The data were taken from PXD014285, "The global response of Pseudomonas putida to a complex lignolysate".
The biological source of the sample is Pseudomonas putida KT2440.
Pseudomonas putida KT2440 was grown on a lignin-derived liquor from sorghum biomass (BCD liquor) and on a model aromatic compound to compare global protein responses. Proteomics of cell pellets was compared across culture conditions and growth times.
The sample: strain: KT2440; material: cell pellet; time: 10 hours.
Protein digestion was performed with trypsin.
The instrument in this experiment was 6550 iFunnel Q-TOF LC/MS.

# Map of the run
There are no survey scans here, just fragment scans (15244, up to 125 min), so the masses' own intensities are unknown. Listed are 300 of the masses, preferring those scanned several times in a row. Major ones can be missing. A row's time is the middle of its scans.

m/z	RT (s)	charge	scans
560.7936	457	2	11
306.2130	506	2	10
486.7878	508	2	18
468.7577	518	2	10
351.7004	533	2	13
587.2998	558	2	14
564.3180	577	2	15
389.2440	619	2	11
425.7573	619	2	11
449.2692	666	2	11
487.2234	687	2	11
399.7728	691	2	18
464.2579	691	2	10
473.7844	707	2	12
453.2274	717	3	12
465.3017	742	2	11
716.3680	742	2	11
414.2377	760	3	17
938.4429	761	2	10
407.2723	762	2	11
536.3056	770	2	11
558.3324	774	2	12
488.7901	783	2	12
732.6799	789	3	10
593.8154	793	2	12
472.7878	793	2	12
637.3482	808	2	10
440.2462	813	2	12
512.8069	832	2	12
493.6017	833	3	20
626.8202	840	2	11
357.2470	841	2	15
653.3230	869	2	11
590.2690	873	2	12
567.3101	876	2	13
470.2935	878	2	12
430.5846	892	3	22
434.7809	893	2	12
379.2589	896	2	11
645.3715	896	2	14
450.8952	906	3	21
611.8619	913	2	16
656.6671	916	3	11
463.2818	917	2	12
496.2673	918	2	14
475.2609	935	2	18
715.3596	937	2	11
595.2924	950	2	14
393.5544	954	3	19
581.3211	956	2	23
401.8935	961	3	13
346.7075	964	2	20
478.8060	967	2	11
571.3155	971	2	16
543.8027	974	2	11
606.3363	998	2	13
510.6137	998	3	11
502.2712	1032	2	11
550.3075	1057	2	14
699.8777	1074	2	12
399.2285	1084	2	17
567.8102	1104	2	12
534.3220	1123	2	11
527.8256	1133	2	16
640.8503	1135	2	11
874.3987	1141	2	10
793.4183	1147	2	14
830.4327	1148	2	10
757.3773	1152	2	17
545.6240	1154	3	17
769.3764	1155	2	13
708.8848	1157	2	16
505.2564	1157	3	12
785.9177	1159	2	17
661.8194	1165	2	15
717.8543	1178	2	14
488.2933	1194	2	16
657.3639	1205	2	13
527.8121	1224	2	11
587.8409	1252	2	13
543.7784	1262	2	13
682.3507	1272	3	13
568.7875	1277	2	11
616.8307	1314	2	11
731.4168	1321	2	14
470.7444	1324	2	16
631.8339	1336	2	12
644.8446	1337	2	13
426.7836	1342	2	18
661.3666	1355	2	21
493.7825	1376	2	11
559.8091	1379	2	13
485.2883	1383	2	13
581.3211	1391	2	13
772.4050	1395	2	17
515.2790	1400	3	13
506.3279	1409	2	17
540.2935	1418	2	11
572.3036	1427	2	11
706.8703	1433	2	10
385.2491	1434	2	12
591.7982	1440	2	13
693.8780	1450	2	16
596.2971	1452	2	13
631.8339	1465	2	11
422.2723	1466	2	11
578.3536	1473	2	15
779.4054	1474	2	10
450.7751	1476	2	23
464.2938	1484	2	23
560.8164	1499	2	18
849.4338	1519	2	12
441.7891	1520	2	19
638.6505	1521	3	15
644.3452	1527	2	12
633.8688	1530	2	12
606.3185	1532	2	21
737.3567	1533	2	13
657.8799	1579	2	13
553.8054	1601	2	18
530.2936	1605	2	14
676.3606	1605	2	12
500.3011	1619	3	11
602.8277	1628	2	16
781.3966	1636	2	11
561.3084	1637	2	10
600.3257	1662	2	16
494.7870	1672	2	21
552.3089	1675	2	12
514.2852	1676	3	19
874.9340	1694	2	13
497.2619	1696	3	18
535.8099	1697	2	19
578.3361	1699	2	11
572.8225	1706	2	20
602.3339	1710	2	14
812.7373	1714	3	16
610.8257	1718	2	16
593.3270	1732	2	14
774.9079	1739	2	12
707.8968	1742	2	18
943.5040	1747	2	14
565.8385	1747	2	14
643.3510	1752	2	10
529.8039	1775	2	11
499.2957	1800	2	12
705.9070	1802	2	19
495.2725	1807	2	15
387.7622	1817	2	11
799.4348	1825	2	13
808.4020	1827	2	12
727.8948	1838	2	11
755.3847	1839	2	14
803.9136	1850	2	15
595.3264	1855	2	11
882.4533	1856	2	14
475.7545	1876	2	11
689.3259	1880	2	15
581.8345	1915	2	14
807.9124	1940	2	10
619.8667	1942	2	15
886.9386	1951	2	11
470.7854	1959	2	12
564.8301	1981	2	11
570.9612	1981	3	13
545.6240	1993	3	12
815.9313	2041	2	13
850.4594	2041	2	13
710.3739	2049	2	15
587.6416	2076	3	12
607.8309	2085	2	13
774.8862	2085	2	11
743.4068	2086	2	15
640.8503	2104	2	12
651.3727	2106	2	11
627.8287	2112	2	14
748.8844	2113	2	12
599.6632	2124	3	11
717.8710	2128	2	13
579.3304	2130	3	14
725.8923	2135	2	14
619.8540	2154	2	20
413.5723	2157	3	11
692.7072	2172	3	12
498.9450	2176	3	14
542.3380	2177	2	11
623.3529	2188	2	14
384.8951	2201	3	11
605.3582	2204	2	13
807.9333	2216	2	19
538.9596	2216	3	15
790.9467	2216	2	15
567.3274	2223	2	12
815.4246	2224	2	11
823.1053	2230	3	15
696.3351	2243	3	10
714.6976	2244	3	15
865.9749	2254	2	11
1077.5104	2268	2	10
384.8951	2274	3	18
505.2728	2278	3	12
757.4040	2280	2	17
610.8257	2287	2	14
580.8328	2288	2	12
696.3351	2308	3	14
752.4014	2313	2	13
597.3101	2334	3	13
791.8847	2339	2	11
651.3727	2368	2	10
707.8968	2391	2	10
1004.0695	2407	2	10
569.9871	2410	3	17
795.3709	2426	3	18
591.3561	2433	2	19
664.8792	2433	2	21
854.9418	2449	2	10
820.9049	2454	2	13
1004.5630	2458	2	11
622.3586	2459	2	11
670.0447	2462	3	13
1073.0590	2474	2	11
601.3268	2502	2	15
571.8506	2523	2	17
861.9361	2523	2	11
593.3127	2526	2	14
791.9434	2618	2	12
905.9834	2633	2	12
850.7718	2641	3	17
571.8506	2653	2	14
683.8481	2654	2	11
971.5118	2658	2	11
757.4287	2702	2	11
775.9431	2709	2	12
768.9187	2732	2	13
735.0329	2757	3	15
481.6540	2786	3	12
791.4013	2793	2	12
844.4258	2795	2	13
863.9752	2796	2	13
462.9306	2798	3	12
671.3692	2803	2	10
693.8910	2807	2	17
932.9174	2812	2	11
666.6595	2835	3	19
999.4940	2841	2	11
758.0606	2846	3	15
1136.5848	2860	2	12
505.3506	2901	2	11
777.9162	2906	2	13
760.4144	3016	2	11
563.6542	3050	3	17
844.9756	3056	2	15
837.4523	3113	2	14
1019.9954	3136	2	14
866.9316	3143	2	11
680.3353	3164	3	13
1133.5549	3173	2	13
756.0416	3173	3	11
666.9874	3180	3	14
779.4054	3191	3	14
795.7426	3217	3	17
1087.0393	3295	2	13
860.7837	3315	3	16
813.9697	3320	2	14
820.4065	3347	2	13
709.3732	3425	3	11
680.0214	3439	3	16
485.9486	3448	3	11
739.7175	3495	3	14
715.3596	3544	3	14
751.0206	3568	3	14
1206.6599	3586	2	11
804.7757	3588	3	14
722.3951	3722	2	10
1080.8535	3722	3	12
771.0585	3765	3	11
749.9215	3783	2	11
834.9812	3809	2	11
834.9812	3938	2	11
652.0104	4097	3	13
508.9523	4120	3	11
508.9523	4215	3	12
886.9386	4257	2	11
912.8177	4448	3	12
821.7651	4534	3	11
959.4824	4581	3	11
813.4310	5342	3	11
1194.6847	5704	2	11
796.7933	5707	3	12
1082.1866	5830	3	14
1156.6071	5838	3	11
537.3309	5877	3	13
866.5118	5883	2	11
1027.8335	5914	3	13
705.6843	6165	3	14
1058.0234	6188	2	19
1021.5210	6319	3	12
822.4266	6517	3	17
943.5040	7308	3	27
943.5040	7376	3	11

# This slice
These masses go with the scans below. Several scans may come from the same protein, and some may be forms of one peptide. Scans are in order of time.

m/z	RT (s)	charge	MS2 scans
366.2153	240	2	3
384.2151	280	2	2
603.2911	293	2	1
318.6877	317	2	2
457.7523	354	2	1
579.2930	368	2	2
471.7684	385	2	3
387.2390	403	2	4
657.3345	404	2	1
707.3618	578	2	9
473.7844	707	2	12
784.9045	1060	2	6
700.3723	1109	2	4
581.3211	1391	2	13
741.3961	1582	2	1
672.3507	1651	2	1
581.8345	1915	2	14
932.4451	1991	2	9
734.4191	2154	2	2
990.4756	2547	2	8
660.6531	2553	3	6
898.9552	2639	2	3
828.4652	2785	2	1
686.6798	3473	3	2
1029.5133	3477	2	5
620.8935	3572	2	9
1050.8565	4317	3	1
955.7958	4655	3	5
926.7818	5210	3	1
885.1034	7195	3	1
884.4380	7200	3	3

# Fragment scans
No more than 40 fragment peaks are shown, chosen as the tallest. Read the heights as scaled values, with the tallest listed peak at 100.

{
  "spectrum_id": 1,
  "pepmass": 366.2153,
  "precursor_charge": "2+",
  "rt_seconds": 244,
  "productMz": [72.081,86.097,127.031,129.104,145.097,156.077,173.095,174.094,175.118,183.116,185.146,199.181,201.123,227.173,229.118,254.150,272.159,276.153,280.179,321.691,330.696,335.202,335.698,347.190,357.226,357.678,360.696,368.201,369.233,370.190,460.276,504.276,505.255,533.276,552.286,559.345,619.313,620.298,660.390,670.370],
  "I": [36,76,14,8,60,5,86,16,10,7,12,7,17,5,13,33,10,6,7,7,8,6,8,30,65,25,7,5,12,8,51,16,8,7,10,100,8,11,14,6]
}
Proposed peptides:
1) ATVLAEK (very likely, 95%)
Protein: Large ribosomal subunit protein uL23 (rplW, Q88QN3)
Labelled peaks:
  276.153 y2 +EK
  347.190 y3 +A
  460.276 y4 +L
  559.345 y5 +V
  280.179 y5(2+)
  660.390 y6 +T
  330.696 y6(2+)
  173.095 b2 +AT
  272.159 b3 +V
  321.691 y6-H2O(2+)
  254.150 b3-H2O
  145.097 a2
  201.123 TV internal
  72.081 Imm-V
  86.097 Imm-L/I

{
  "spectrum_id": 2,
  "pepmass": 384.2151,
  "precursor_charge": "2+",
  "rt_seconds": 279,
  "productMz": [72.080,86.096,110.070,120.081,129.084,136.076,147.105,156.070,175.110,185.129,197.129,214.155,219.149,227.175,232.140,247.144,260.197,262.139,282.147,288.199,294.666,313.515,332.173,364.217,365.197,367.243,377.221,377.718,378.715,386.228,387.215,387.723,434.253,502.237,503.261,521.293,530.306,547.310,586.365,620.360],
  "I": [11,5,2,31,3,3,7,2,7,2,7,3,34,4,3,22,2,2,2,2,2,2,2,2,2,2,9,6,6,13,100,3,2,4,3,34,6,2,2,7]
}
Proposed peptides:
1) FVSTSVK (very likely, 95%)
Protein: UPF0312 protein PP_4981 (PP_4981, Q88D47)
Labelled peaks:
  434.253 y4
  521.293 y5 +S
  620.360 y6 +V
  247.144 b2 +FV
  219.149 a2
  72.080 Imm-V
  120.081 Imm-F

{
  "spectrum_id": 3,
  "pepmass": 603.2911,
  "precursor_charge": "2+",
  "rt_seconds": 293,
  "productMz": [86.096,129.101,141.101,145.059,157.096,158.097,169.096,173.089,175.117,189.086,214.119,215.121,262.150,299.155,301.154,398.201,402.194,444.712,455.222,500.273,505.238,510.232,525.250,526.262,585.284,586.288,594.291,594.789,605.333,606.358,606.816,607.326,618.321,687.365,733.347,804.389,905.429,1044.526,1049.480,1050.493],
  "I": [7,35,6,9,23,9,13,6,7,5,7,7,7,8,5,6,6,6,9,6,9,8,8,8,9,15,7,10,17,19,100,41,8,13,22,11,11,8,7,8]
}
Proposed peptides:
1) GVGSTADLDQSR (very likely, 90%)
Protein: Agglutination protein (tolC, Q88EE6)
Labelled peaks:
  175.117 y1 +R
  262.150 y2 +S
  505.238 y4 +DQ
  618.321 y5 +L
  733.347 y6 +D
  804.389 y7 +A
  905.429 y8 +T
  1049.480 y10 +GS
  525.250 y10(2+)
  157.096 b2 +GV
  214.119 b3 +G
  301.154 b4 +S
  402.194 b5 +T
  444.712 y8-NH3(2+)
  455.222 b6-H2O
  129.101 a2
  594.291 precursor-H2O(2+)
  594.789 precursor-NH3(2+)
  86.096 Imm-L/I

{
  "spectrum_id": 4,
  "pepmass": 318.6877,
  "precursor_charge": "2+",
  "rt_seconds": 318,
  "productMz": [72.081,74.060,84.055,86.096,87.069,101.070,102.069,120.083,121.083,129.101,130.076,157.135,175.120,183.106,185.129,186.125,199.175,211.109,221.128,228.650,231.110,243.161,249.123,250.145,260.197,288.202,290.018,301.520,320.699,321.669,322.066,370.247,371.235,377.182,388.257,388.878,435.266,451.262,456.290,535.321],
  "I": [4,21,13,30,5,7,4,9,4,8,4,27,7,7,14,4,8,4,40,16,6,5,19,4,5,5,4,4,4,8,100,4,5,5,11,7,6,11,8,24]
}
Proposed peptides: not identified

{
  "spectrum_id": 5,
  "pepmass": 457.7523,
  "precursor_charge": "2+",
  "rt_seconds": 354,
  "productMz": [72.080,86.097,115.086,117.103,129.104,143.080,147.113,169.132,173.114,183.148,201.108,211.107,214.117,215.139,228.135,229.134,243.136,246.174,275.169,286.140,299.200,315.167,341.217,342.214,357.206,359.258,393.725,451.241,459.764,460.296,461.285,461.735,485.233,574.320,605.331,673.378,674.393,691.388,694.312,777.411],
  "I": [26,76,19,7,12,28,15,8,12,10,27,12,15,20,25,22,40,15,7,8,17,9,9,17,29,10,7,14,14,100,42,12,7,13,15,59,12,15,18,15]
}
Proposed peptides: unknown

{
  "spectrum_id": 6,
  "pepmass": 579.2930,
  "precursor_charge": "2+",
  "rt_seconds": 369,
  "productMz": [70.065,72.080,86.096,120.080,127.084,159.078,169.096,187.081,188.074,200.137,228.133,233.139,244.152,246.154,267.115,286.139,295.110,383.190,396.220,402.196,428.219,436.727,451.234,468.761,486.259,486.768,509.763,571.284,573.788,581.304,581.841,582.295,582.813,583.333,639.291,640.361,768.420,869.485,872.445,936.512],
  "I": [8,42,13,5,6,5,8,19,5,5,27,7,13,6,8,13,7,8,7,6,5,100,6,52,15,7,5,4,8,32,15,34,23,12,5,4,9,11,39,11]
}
Proposed peptides:
1) GEVPGTLEEAR (very likely, 90%)
Protein: Agglutination protein (tolC, Q88EE6)
Labelled peaks:
  246.154 y2 +AR
  872.445 y8
  436.727 y8(2+)
  486.259 y9(2+) +V
  286.139 b3 +GEV
  383.190 b4 +P
  428.219 y8-NH3(2+)
  159.078 a2
  70.065 Imm-P
  72.080 Imm-V
  86.096 Imm-L/I

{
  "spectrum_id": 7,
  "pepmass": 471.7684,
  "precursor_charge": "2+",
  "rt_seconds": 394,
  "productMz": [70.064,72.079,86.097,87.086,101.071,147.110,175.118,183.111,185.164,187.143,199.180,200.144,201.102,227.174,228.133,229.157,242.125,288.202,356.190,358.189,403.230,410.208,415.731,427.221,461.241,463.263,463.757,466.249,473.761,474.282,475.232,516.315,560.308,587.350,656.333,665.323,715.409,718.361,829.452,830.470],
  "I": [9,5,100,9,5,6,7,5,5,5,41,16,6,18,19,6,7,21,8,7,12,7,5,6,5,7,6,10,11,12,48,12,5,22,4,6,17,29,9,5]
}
Proposed peptides:
1) INQALDIR (near certain, 99%)
Protein: Agglutination protein (tolC, Q88EE6)
Labelled peaks:
  175.118 y1 +R
  288.202 y2 +I
  403.230 y3 +D
  516.315 y4 +L
  587.350 y5 +A
  715.409 y6 +Q
  829.452 y7 +N
  228.133 b2 +IN
  356.190 b3 +Q
  410.208 b4-NH3
  463.263 precursor-NH3(2+)
  86.097 Imm-L/I
  101.071 Imm-Q

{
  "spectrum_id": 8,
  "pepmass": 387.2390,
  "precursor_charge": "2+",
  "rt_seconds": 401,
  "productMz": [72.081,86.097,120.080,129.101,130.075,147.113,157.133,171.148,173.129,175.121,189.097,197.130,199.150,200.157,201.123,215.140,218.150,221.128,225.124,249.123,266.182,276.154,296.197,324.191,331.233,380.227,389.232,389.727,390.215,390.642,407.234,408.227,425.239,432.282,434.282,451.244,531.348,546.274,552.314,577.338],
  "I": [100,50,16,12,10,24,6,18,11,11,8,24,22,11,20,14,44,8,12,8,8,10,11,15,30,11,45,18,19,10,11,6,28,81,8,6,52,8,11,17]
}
Proposed peptides:
1) ELVTLAK (very likely, 90%)
Protein: Agglutination protein (tolC, Q88EE6)
Labelled peaks:
  147.113 y1 +K
  218.150 y2 +A
  331.233 y3 +L
  432.282 y4 +T
  531.348 y5 +V
  266.182 y5(2+)
  129.101 y1-H2O
  201.123 y2-NH3
  225.124 b2-H2O
  324.191 b3-H2O
  425.239 b4-H2O
  215.140 a2
  72.081 Imm-V
  86.097 Imm-L/I

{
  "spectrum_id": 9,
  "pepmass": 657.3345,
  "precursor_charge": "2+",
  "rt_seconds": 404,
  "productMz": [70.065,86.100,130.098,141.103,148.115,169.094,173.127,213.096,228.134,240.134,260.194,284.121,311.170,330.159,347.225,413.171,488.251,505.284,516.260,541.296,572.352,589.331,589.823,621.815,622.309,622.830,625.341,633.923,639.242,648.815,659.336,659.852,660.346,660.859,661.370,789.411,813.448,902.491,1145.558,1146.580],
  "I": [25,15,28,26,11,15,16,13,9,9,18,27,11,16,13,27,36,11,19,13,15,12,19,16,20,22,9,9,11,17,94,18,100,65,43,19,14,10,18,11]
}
Proposed peptides:
1) APDELESPQSIK (very likely, 90%)
Protein: Agglutination protein (tolC, Q88EE6)
Labelled peaks:
  260.194 y2 +IK
  347.225 y3 +S
  572.352 y5 +PQ
  1145.558 y10
  621.815 y11(2+) +P
  169.094 b2 +AP
  284.121 b3 +D
  413.171 b4 +E
  141.103 a2
  648.815 precursor-NH3(2+)
  70.065 Imm-P

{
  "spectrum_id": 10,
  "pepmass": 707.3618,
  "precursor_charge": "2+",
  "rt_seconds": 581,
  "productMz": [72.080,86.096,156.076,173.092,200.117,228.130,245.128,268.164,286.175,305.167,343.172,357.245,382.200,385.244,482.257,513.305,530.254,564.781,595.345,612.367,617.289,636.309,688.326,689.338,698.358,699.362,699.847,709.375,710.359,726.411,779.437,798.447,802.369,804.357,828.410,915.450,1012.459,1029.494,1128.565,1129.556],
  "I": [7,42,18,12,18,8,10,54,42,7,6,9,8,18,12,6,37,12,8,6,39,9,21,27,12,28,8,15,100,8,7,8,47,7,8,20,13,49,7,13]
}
Proposed peptides:
1) ATIVNLNASPEER (near certain, 99%)
Protein: Small ribosomal subunit protein uS14 (rpsN, Q88QM2)
Labelled peaks:
  530.254 y4
  617.289 y5 +S
  688.326 y6 +A
  802.369 y7 +N
  915.450 y8 +L
  1029.494 y9 +N
  1128.565 y10 +V
  564.781 y10(2+)
  173.092 b2 +AT
  286.175 b3 +I
  385.244 b4 +V
  612.367 b6 +NL
  726.411 b7 +N
  1012.459 y9-NH3
  268.164 b3-H2O
  482.257 b5-NH3
  595.345 b6-NH3
  779.437 b8-H2O
  698.358 precursor-H2O(2+)
  72.080 Imm-V
  86.096 Imm-L/I

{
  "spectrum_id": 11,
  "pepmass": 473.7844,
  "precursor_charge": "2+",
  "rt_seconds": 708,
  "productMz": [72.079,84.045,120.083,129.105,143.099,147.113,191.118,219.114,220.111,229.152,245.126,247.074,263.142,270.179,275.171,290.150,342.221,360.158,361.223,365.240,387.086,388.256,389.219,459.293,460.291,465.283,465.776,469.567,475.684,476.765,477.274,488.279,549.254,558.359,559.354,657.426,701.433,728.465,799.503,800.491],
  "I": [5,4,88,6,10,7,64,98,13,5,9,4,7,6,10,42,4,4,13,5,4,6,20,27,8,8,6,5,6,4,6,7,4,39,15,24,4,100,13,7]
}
Proposed peptides:
1) FAAVVALQK (near certain, 99%)
Protein: Small ribosomal subunit protein uS14 (rpsN, Q88QM2)
Labelled peaks:
  147.113 y1 +K
  275.171 y2 +Q
  388.256 y3 +L
  459.293 y4 +A
  558.359 y5 +V
  657.426 y6 +V
  728.465 y7 +A
  799.503 y8 +A
  219.114 b2 +FA
  290.150 b3 +A
  389.219 b4 +V
  191.118 a2
  361.223 a4
  465.283 precursor-NH3(2+)
  270.179 AVV internal
  72.079 Imm-V
  84.045 Imm-Q-NH3
  120.083 Imm-F

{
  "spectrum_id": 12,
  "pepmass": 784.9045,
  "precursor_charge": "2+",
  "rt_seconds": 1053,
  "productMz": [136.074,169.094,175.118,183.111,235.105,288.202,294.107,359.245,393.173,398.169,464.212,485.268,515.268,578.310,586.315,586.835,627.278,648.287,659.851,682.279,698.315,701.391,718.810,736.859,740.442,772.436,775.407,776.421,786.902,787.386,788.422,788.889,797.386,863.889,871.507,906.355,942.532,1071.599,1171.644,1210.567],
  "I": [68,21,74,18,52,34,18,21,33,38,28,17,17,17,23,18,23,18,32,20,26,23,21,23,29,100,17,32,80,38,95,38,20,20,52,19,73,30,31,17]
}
Proposed peptides:
1) AYYTQAVAQDVALR (near certain, 99%)
Protein: Agglutination protein (tolC, Q88EE6)
Labelled peaks:
  175.118 y1 +R
  288.202 y2 +L
  359.245 y3 +A
  701.391 y6 +QDV
  772.436 y7 +A
  871.507 y8 +V
  942.532 y9 +A
  1171.644 y11 +TQ
  586.315 y11(2+)
  235.105 b2 +AY
  398.169 b3 +Y
  627.278 b5 +TQ
  698.315 b6 +A
  797.386 b7 +V
  1210.567 b11
  393.173 YTQ internal
  464.212 YTQA internal
  136.074 Imm-Y

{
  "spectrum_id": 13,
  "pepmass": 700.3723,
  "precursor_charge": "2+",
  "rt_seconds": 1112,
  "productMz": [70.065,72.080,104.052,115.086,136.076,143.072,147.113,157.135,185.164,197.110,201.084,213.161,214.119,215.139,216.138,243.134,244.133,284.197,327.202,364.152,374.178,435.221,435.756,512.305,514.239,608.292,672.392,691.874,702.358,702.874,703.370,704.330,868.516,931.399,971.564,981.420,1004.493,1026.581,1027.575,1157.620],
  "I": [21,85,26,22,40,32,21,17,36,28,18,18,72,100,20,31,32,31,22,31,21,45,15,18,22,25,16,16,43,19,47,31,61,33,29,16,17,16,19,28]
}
Proposed peptides:
1) EIMSAPVVTVEPK (very likely, 90%)
Protein: CBS domain-containing protein (PP_0202, Q88RD0)
Labelled peaks:
  147.113 y1 +K
  672.392 y6
  868.516 y8 +PV
  1026.581 y10 +SA
  1157.620 y11 +M
  243.134 b2 +EI
  374.178 b3 +M
  514.239 b5-H2O
  215.139 a2
  691.874 precursor-NH3(2+)
  70.065 Imm-P
  72.080 Imm-V
  104.052 Imm-M

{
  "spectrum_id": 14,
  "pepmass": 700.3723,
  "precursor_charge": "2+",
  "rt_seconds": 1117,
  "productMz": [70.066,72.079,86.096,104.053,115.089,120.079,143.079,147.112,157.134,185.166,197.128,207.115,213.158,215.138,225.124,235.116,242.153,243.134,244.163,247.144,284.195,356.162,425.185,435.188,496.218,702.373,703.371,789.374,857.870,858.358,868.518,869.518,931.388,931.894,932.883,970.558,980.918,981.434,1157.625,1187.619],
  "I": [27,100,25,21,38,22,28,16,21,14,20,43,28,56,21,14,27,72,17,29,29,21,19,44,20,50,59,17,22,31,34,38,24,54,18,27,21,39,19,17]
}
Same precursor as scan 13 and at about the same time. The peaks in common include that scan's b2, y1, y8 and y11.
Proposed peptides:
1) EIMSAPVVTVEPK (very likely, 85%)
2) EIMSEPVVTVAPK (long shot, 5%)
The fragments do not clearly separate these candidates.
Protein: CBS domain-containing protein (PP_0202, Q88RD0)
Labelled peaks, taking the likeliest candidate:
  147.112 y1 +K
  244.163 y2 +P
  868.518 y8
  1157.625 y11 +MSA
  243.134 b2 +EI
  225.124 b2-H2O
  356.162 b3-H2O
  215.138 a2
  70.066 Imm-P
  72.079 Imm-V
  86.096 Imm-L/I
  104.053 Imm-M

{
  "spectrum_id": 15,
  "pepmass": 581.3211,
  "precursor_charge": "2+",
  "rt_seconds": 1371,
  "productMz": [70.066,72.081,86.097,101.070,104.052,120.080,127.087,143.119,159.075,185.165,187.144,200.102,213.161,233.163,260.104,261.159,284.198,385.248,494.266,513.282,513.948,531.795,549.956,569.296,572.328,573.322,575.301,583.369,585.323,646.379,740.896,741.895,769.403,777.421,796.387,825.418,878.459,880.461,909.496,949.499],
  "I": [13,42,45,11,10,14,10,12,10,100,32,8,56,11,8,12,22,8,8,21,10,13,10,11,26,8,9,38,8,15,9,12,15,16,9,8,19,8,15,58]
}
Proposed peptides:
1) VLATMGELLSK (very likely, 90%)
Protein: Agglutination protein (tolC, Q88EE6)
Labelled peaks:
  646.379 y6
  777.421 y7 +M
  878.459 y8 +T
  949.499 y9 +A
  531.795 y10(2+) +L
  213.161 b2 +VL
  284.198 b3 +A
  385.248 b4 +T
  185.165 a2
  572.328 precursor-H2O(2+)
  72.081 Imm-V
  86.097 Imm-L/I
  104.052 Imm-M

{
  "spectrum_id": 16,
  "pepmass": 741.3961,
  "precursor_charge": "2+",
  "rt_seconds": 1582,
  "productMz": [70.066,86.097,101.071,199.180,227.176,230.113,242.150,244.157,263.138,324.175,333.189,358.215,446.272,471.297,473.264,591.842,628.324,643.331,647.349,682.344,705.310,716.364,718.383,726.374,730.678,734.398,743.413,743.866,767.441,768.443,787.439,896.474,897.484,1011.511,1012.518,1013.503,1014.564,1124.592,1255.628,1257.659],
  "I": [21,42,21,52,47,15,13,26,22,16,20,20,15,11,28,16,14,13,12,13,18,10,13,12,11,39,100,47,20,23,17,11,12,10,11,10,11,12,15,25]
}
Proposed peptides:
1) IIMLDEPAAGLNPK (toss-up, 50%)
2) ILMLDEPAAGLNPK (toss-up, 50%)
The sequence fits with Ile and with Leu.
Protein: Branched chain amino acid transporter-ATP binding subunit (livG, Q88NR7)
Labelled peaks, taking the likeliest candidate:
  767.441 y8
  896.474 y9 +E
  1255.628 y12 +MLD
  628.324 y12(2+)
  227.176 b2 +II
  358.215 b3 +M
  471.297 b4 +L
  1011.511 b10
  1124.592 b11 +L
  199.180 a2
  242.150 AGL internal
  70.066 Imm-P
  86.097 Imm-L/I
  1012.518 b10 iso1

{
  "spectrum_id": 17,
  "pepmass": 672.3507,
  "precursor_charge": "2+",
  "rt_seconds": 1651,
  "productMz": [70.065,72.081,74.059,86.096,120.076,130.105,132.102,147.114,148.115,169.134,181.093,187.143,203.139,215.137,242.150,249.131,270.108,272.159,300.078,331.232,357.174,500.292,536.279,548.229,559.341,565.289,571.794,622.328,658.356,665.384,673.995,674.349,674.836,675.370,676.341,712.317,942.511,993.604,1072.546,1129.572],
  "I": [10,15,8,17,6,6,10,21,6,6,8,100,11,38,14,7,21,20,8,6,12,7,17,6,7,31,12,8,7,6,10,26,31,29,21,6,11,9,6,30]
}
Proposed peptides:
1) TIGPDDSVLDALK (likely, 75%)
2) something unlisted (long shot, 25%)
Protein: CBS domain-containing protein (PP_0202, Q88RD0), if the peptide is right
Labelled peaks:
  147.114 y1 +K
  331.232 y3 +AL
  559.341 y5 +LD
  1072.546 y10
  1129.572 y11 +G
  565.289 y11(2+)
  215.137 b2 +TI
  272.159 b3 +G
  74.059 a1
  187.143 a2
  270.108 GPD internal
  70.065 Imm-P
  72.081 Imm-V
  86.096 Imm-L/I
  148.115 y1 iso1

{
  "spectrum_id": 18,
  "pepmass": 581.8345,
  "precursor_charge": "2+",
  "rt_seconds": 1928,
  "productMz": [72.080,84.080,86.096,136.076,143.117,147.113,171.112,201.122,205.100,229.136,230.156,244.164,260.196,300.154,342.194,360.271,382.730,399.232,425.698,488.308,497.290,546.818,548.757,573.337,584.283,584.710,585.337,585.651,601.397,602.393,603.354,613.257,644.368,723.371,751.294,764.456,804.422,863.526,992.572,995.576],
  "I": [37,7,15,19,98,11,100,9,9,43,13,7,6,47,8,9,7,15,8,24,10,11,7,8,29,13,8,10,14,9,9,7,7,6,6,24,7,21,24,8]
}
Proposed peptides:
1) AVEVYLEVLK (near certain, 99%)
Protein: Agglutination protein (tolC, Q88EE6)
Labelled peaks:
  147.113 y1 +K
  260.196 y2 +L
  488.308 y4 +EV
  601.397 y5 +L
  764.456 y6 +Y
  382.730 y6(2+)
  863.526 y7 +V
  992.572 y8 +E
  171.112 b2 +AV
  300.154 b3 +E
  399.232 b4 +V
  804.422 b7 +YLE
  143.117 a2
  573.337 precursor-NH3(2+)
  72.080 Imm-V
  84.080 Imm-K-NH3
  86.096 Imm-L/I
  136.076 Imm-Y

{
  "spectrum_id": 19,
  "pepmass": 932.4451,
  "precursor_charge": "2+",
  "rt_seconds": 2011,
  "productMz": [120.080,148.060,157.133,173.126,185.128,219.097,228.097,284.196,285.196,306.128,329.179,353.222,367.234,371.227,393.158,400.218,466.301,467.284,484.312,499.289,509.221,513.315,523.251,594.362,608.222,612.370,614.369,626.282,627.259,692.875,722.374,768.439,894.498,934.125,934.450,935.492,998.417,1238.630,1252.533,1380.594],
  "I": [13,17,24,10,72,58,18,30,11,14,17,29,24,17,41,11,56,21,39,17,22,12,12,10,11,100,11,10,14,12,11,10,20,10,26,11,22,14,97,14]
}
Proposed peptides:
1) AIVSLQPGQDLDFSSSAE (near certain, 98%)
Protein: Large ribosomal subunit protein uL23 (rplW, Q88QN3)
Labelled peaks:
  148.060 y1 +E
  219.097 y2 +A
  306.128 y3 +S
  393.158 y4 +S
  627.259 y6 +FS
  1252.533 y12
  1380.594 y13 +Q
  185.128 b2 +AI
  284.196 b3 +V
  371.227 b4 +S
  484.312 b5 +L
  612.370 b6 +Q
  894.498 b9 +PGQ
  466.301 b5-H2O
  594.362 b6-H2O
  157.133 a2
  329.179 SLQ internal
  120.080 Imm-F

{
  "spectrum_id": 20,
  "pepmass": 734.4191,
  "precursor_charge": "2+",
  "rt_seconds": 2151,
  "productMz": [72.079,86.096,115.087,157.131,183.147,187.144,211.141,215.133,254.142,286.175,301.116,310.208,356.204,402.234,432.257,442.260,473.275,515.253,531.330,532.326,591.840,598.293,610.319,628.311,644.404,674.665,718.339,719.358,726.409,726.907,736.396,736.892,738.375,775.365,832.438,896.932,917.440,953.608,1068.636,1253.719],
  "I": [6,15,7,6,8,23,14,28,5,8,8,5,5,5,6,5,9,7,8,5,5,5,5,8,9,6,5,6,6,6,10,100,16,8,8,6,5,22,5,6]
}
Proposed peptides:
1) TLANDPIVIVSAVR (toss-up, 45%)
2) TIANDPIVIVSAVR (toss-up, 45%)
The sequence fits with Ile and with Leu.
Protein: Acetyl-CoA acetyltransferase (PP_2215, Q88KS4)
Labelled peaks, taking the likeliest candidate:
  432.257 y4
  531.330 y5 +V
  644.404 y6 +I
  953.608 y9 +PIV
  1068.636 y10 +D
  591.840 y11(2+) +N
  1253.719 y12 +A
  286.175 b3 +TLA
  515.253 b5 +ND
  187.144 a2
  72.079 Imm-V
  86.096 Imm-L/I

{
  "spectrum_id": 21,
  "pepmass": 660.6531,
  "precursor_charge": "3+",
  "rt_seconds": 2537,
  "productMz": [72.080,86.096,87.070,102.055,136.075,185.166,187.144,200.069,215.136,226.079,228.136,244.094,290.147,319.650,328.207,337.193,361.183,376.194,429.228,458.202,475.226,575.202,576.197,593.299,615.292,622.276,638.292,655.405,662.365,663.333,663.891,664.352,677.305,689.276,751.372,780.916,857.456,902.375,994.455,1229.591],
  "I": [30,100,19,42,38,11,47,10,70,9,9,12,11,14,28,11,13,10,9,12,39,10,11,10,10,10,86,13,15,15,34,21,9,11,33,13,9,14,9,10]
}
Proposed peptides:
1) TLLDVLDSENELYNADR (near certain, 99%)
Protein: Agglutination protein (tolC, Q88EE6)
Labelled peaks:
  290.147 y2 +DR
  361.183 y3 +A
  475.226 y4 +N
  638.292 y5 +Y
  319.650 y5(2+)
  751.372 y6 +L
  376.194 y6(2+)
  994.455 y8 +NE
  215.136 b2 +TL
  655.405 b6
  857.456 b8 +DS
  1229.591 b11 +ENE
  458.202 y4-NH3
  187.144 a2
  244.094 EN internal
  72.080 Imm-V
  86.096 Imm-L/I
  102.055 Imm-E
  136.075 Imm-Y

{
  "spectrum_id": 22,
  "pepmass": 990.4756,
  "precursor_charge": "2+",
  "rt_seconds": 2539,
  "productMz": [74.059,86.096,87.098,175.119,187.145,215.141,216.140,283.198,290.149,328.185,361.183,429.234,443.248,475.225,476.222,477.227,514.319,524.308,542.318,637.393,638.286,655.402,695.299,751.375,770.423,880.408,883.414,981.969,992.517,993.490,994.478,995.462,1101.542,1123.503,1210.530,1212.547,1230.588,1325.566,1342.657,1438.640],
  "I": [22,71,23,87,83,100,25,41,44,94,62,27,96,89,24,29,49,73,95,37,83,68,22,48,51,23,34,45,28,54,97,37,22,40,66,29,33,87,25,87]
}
Same neutral mass as scan 21, in a different charge state and at about the same time. The peaks in common include that scan's b2, b6, y2, y3, y4, y5 and y6.
Proposed peptides:
1) TLLDVLDSENELYNADR (near certain, 99%)
Protein: Agglutination protein (tolC, Q88EE6)
Labelled peaks:
  175.119 y1 +R
  290.149 y2 +D
  361.183 y3 +A
  475.225 y4 +N
  638.286 y5 +Y
  751.375 y6 +L
  880.408 y7 +E
  1123.503 y9 +EN
  1210.530 y10 +S
  1325.566 y11 +D
  1438.640 y12 +L
  883.414 y15(2+) +LDV
  215.141 b2 +TL
  443.248 b4 +LD
  542.318 b5 +V
  655.402 b6 +L
  770.423 b7 +D
  1342.657 b12
  524.308 b5-H2O
  637.393 b6-H2O
  1212.547 b11-NH3
  74.059 a1
  187.145 a2
  514.319 a5
  981.969 precursor-NH3(2+)
  328.185 LDV internal
  86.096 Imm-L/I

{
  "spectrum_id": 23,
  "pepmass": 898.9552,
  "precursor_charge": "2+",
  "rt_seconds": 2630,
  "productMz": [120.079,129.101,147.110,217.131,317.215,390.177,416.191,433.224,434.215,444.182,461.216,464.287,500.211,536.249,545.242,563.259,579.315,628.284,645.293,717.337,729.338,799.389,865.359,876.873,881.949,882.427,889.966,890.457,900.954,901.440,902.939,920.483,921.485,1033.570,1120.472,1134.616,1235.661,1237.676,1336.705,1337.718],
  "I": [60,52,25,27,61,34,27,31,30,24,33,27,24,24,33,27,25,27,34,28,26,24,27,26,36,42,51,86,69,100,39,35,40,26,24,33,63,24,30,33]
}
Proposed peptides:
1) AGFNATTTLNLNDFGIK (near certain, 99%)
Protein: UPF0312 protein PP_4981 (PP_4981, Q88D47)
Labelled peaks:
  147.110 y1 +K
  317.215 y3 +GI
  464.287 y4 +F
  579.315 y5 +D
  920.483 y8 +NLN
  1033.570 y9 +L
  1134.616 y10 +T
  1235.661 y11 +T
  1336.705 y12 +T
  390.177 b4
  461.216 b5 +A
  129.101 y1-H2O
  444.182 b5-NH3
  545.242 b6-NH3
  645.293 b7-H2O
  889.966 precursor-H2O(2+)
  890.457 precursor-NH3(2+)
  120.079 Imm-F
  921.485 y8 iso1
  1337.718 y12 iso1

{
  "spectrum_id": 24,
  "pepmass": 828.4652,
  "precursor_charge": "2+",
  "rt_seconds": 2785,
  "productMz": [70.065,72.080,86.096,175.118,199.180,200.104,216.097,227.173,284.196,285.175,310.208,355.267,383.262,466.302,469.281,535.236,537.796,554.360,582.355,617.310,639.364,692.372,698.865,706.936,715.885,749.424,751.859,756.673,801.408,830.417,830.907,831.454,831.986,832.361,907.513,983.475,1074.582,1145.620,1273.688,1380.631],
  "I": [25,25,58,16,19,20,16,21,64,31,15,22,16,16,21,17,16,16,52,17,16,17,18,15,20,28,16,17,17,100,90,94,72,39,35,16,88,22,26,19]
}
Proposed peptides:
1) LLGVQAPEVPSFASLK (very likely, 90%)
Protein: Periplasmic chaperone PpiD (PP_2304, Q88KI6)
Labelled peaks:
  749.424 y7
  1074.582 y10 +PEV
  537.796 y10(2+)
  1145.620 y11 +A
  1273.688 y12 +Q
  227.173 b2 +LL
  284.196 b3 +G
  383.262 b4 +V
  582.355 b6 +QA
  907.513 b9 +PEV
  831.454 y8-NH3
  199.180 a2
  355.267 a4
  200.104 QA internal
  70.065 Imm-P
  72.080 Imm-V
  86.096 Imm-L/I

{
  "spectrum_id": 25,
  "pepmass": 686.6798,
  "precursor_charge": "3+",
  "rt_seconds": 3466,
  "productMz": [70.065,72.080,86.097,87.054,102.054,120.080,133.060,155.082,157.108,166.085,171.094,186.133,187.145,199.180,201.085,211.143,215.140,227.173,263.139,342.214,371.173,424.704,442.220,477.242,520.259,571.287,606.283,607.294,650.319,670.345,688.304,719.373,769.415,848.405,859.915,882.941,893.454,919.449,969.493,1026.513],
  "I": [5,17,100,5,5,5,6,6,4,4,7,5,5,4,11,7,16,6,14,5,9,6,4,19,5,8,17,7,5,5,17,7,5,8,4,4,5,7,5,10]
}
Proposed peptides:
1) AALDALDVAEGLAELEGSSAR (very likely, 90%)
Protein: Ribonucleoside-diphosphate reductase subunit beta (nrdB, Q88NN0)
Labelled peaks:
  477.242 y5
  606.283 y6 +E
  719.373 y7 +L
  848.405 y8 +E
  424.704 y8(2+)
  919.449 y9 +A
  670.345 b7
  769.415 b8 +V
  969.493 b10 +AE
  1026.513 b11 +G
  157.108 y1-H2O
  201.085 AE internal
  72.080 Imm-V
  86.097 Imm-L/I
  102.054 Imm-E

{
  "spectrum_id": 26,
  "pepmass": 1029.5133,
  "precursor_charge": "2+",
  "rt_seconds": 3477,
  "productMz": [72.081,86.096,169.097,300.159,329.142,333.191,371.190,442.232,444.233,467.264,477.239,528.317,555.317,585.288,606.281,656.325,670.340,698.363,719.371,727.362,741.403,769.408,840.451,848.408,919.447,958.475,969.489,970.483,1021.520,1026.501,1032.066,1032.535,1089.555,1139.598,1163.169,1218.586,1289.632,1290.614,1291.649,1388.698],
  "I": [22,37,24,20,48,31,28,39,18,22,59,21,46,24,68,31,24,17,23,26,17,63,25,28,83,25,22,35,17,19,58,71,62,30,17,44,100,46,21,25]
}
The same neutral mass as scan 25, in a different charge state and at about the same time. Recurring here: scan 25's b8, b10, b11, y5, y6, y7, y8 and y9.
Proposed peptides:
1) AALDALDVAEGLAELEGSSAR (near certain, 99%)
Protein: Ribonucleoside-diphosphate reductase subunit beta (nrdB, Q88NN0)
Labelled peaks:
  333.191 y3 +SAR
  477.239 y5 +GS
  606.281 y6 +E
  719.371 y7 +L
  848.408 y8 +E
  919.447 y9 +A
  1032.535 y10 +L
  1089.555 y11 +G
  1218.586 y12 +E
  1289.632 y13 +A
  1388.698 y14 +V
  958.475 y19(2+)
  371.190 b4
  442.232 b5 +A
  555.317 b6 +L
  670.340 b7 +D
  769.408 b8 +V
  840.451 b9 +A
  969.489 b10 +E
  1026.501 b11 +G
  1139.598 b12 +L
  72.081 Imm-V
  86.096 Imm-L/I

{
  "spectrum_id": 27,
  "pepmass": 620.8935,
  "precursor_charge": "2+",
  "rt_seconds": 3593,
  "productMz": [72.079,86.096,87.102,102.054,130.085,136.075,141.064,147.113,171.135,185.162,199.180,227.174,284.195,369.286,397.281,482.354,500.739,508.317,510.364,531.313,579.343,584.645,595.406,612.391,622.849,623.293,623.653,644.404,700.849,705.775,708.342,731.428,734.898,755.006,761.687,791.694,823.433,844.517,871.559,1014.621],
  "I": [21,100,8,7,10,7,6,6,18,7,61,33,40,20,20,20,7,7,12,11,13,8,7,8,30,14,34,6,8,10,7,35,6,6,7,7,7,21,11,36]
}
Proposed peptides:
1) LLGLLSIGDLVK (very likely, 95%)
Protein: CBS domain-containing protein (PP_0202, Q88RD0)
Labelled peaks:
  147.113 y1 +K
  531.313 y5
  644.404 y6 +I
  731.428 y7 +S
  844.517 y8 +L
  1014.621 y10 +GL
  227.174 b2 +LL
  284.195 b3 +G
  397.281 b4 +L
  510.364 b5 +L
  130.085 y1-NH3
  199.180 a2
  369.286 a4
  612.391 precursor-NH3(2+)
  72.079 Imm-V
  86.096 Imm-L/I

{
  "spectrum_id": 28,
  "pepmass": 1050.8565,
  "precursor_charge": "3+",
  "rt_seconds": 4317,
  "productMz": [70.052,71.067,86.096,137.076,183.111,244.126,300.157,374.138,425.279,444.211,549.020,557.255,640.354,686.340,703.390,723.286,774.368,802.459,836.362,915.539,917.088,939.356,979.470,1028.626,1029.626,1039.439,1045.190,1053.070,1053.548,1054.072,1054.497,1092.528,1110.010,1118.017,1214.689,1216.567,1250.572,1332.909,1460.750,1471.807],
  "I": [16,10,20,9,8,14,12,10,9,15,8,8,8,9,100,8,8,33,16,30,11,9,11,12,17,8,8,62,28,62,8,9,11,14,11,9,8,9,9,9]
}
Proposed peptides:
1) YIDSEDIENQGTSLLEGADAILVPGGFGLR as its M+1 isotope (very likely, 90%)
Protein: CTP synthase (pyrG, Q88MG1)
Labelled peaks:
  703.390 y7
  802.459 y8 +V
  915.539 y9 +L
  1028.626 y10 +I
  1214.689 y12 +DA
  1471.807 y15 +EGA
  723.286 b6
  836.362 b7 +I
  300.157 LEG internal
  86.096 Imm-L/I
  1029.626 y10 iso1

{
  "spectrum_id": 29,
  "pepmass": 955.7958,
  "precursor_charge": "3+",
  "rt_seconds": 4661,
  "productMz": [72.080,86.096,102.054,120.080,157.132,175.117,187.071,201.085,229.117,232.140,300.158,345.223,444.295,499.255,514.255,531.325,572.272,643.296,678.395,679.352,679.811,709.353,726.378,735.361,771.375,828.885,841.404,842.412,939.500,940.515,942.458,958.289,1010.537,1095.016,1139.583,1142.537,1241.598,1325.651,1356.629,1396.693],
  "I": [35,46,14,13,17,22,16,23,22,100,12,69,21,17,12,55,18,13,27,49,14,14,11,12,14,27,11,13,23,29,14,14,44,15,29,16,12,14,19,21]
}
Proposed peptides:
1) ALAENNLDTAEVDLADAEANFFSVIGR (near certain, 99%)
Protein: Agglutination protein (tolC, Q88EE6)
Labelled peaks:
  175.117 y1 +R
  232.140 y2 +G
  345.223 y3 +I
  444.295 y4 +V
  531.325 y5 +S
  678.395 y6 +F
  939.500 y8 +NF
  1010.537 y9 +A
  1139.583 y10 +E
  1325.651 y12 +DA
  1396.693 y13 +A
  499.255 b5
  726.378 b7 +NL
  841.404 b8 +D
  942.458 b9 +T
  1142.537 b11 +AE
  1241.598 b12 +V
  1356.629 b13 +D
  709.353 b7-NH3
  157.132 a2
  187.071 AD internal
  201.085 AE internal
  229.117 LD internal
  72.080 Imm-V
  86.096 Imm-L/I
  102.054 Imm-E
  120.080 Imm-F

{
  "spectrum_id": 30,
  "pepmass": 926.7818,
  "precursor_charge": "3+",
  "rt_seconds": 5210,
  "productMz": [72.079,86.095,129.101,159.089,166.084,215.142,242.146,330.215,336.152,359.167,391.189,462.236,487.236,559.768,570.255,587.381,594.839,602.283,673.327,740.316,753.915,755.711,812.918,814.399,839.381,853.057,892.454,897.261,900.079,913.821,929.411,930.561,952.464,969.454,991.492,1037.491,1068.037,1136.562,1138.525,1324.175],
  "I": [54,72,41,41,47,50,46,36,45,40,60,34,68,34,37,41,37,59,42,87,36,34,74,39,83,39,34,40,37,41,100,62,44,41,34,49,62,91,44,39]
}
Proposed peptides:
1) SFTAYLDAVSVPFLEDALVDYATDR (very likely, 90%)
Protein: Fe/S biogenesis protein NfuA (nfuA, Q88KB2)
Labelled peaks:
  391.189 y3 +TDR
  740.316 y6 +DYA
  839.381 y7 +V
  952.464 y8 +L
  1138.525 y10 +DA
  336.152 b3 +SFT
  570.255 b5 +AY
  1037.491 b10-H2O
  1136.562 b11-H2O
  72.079 Imm-V
  86.095 Imm-L/I

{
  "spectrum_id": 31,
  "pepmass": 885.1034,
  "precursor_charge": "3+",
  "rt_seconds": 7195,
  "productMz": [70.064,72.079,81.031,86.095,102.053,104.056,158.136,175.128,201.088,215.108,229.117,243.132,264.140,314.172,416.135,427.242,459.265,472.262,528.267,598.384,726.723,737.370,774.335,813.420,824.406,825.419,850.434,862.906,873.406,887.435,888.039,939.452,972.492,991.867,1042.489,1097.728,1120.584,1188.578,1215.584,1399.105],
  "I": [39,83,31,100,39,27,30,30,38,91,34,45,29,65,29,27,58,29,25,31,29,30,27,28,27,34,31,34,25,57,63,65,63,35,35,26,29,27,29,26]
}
Proposed peptides:
1) VDAELMDVVLEALDSVNSM(+15.99)FGQVR (toss-up, 45%)
2) VDAELM(+15.99)DVVLEALDSVNSMFGQVR (long shot, 15%)
3) something unlisted (toss-up, 40%)
Localization is not certain.
Protein: a variant or close relative of Chemotaxis protein CheA (cheA, Q88EW4), if the peptide is right
Labelled peaks, taking the likeliest candidate:
  459.265 y4
  528.267 b5
  774.335 b7 +MD
  873.406 b8 +V
  314.172 AEL internal
  72.079 Imm-V
  86.095 Imm-L/I
  104.056 Imm-M

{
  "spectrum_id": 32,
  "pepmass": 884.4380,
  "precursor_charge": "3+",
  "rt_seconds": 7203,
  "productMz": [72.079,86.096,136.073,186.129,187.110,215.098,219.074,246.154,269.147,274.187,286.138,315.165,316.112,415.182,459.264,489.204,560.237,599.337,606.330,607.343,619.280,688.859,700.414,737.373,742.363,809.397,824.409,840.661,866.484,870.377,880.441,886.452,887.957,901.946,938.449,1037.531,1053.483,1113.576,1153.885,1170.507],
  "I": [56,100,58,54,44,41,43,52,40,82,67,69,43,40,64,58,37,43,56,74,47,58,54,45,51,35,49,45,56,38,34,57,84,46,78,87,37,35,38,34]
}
Proposed peptides:
1) VDAELMDVVLEALDTVNSMFGQVR (very likely, 90%)
Protein: Chemotaxis protein CheA (cheA, Q88EW4)
Labelled peaks:
  274.187 y2 +VR
  459.264 y4 +GQ
  606.330 y5 +F
  737.373 y6 +M
  824.409 y7 +S
  938.449 y8 +N
  1037.531 y9 +V
  286.138 b3 +VDA
  415.182 b4 +E
  187.110 a2
  315.165 TVN internal
  316.112 DAE internal
  489.204 ELMD internal
  72.079 Imm-V
  86.096 Imm-L/I

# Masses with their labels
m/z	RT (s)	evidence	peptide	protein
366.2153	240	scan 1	ATVLAEK	rplW
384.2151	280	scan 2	FVSTSVK	PP_4981
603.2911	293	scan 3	GVGSTADLDQSR	tolC
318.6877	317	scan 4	no label	-
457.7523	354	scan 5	no label	-
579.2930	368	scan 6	GEVPGTLEEAR	tolC
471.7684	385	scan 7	INQALDIR	tolC
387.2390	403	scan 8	ELVTLAK	tolC
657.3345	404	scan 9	APDELESPQSIK	tolC
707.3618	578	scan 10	ATIVNLNASPEER	rpsN
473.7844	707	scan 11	FAAVVALQK	rpsN
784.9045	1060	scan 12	AYYTQAVAQDVALR	tolC
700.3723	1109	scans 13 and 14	EIMSAPVVTVEPK	CBS domain-containing protein (Q88RD0)
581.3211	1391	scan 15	VLATMGELLSK	tolC
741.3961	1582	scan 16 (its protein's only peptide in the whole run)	IIMLDEPAAGLNPK (I or L uncertain)	livG (rests on one peptide)
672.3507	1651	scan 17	TIGPDDSVLDALK (uncertain)	CBS domain-containing protein (Q88RD0), if the peptide is right
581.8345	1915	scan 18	AVEVYLEVLK	tolC
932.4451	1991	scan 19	AIVSLQPGQDLDFSSSAE	rplW
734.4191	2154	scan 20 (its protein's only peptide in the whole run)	TLANDPIVIVSAVR (I or L uncertain)	Acetyl-CoA acetyltransferase (Q88KS4) (rests on one peptide)
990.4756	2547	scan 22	TLLDVLDSENELYNADR	tolC
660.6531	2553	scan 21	TLLDVLDSENELYNADR	tolC
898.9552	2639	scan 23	AGFNATTTLNLNDFGIK	PP_4981
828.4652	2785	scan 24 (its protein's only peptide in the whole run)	LLGVQAPEVPSFASLK	Periplasmic chaperone PpiD (Q88KI6) (rests on one peptide)
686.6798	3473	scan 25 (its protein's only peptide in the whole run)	AALDALDVAEGLAELEGSSAR	nrdB (rests on one peptide)
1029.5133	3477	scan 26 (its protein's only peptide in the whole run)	AALDALDVAEGLAELEGSSAR	nrdB (rests on one peptide)
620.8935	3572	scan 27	LLGLLSIGDLVK	CBS domain-containing protein (Q88RD0)
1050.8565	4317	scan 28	YIDSEDIENQGTSLLEGADAILVPGGFGLR as its M+1 isotope	pyrG
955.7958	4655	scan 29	ALAENNLDTAEVDLADAEANFFSVIGR	tolC
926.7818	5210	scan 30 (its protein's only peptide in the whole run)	SFTAYLDAVSVPFLEDALVDYATDR	nfuA (rests on one peptide)
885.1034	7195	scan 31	VDAELMDVVLEALDSVNSM(+15.99)FGQVR (only a guess)	a variant or close relative of cheA, if the peptide is right
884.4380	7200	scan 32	VDAELMDVVLEALDTVNSMFGQVR	cheA

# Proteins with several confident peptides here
- Scans 1 and 19: 2 peptides of Large ribosomal subunit protein uL23 (rplW, Q88QN3). These scans cover residues 19-25 and 82-99 of its 99 residues.
- Scans 2 and 23: 2 peptides of UPF0312 protein PP_4981 (PP_4981, Q88D47). These scans cover residues 108-114 and 155-171 of its 192 residues.
- Scans 3, 6, 7, 8, 9, 12, 15, 18, 21, 22 and 29: 10 peptides of Agglutination protein (tolC, Q88EE6). These scans cover residues 125-148, 151-157, 177-188, 192-241, 326-333, 385-401 and 417-427 of its 452 residues.
- Scans 10 and 11: 2 peptides of Small ribosomal subunit protein uS14 (rpsN, Q88QM2). These scans cover residues 29-50 of its 101 residues.
- Scans 13, 14 and 27: 2 peptides of CBS domain-containing protein (PP_0202, Q88RD0). These scans cover residues 76-88 and 114-125 of its 145 residues. Scan 17 may belong here too.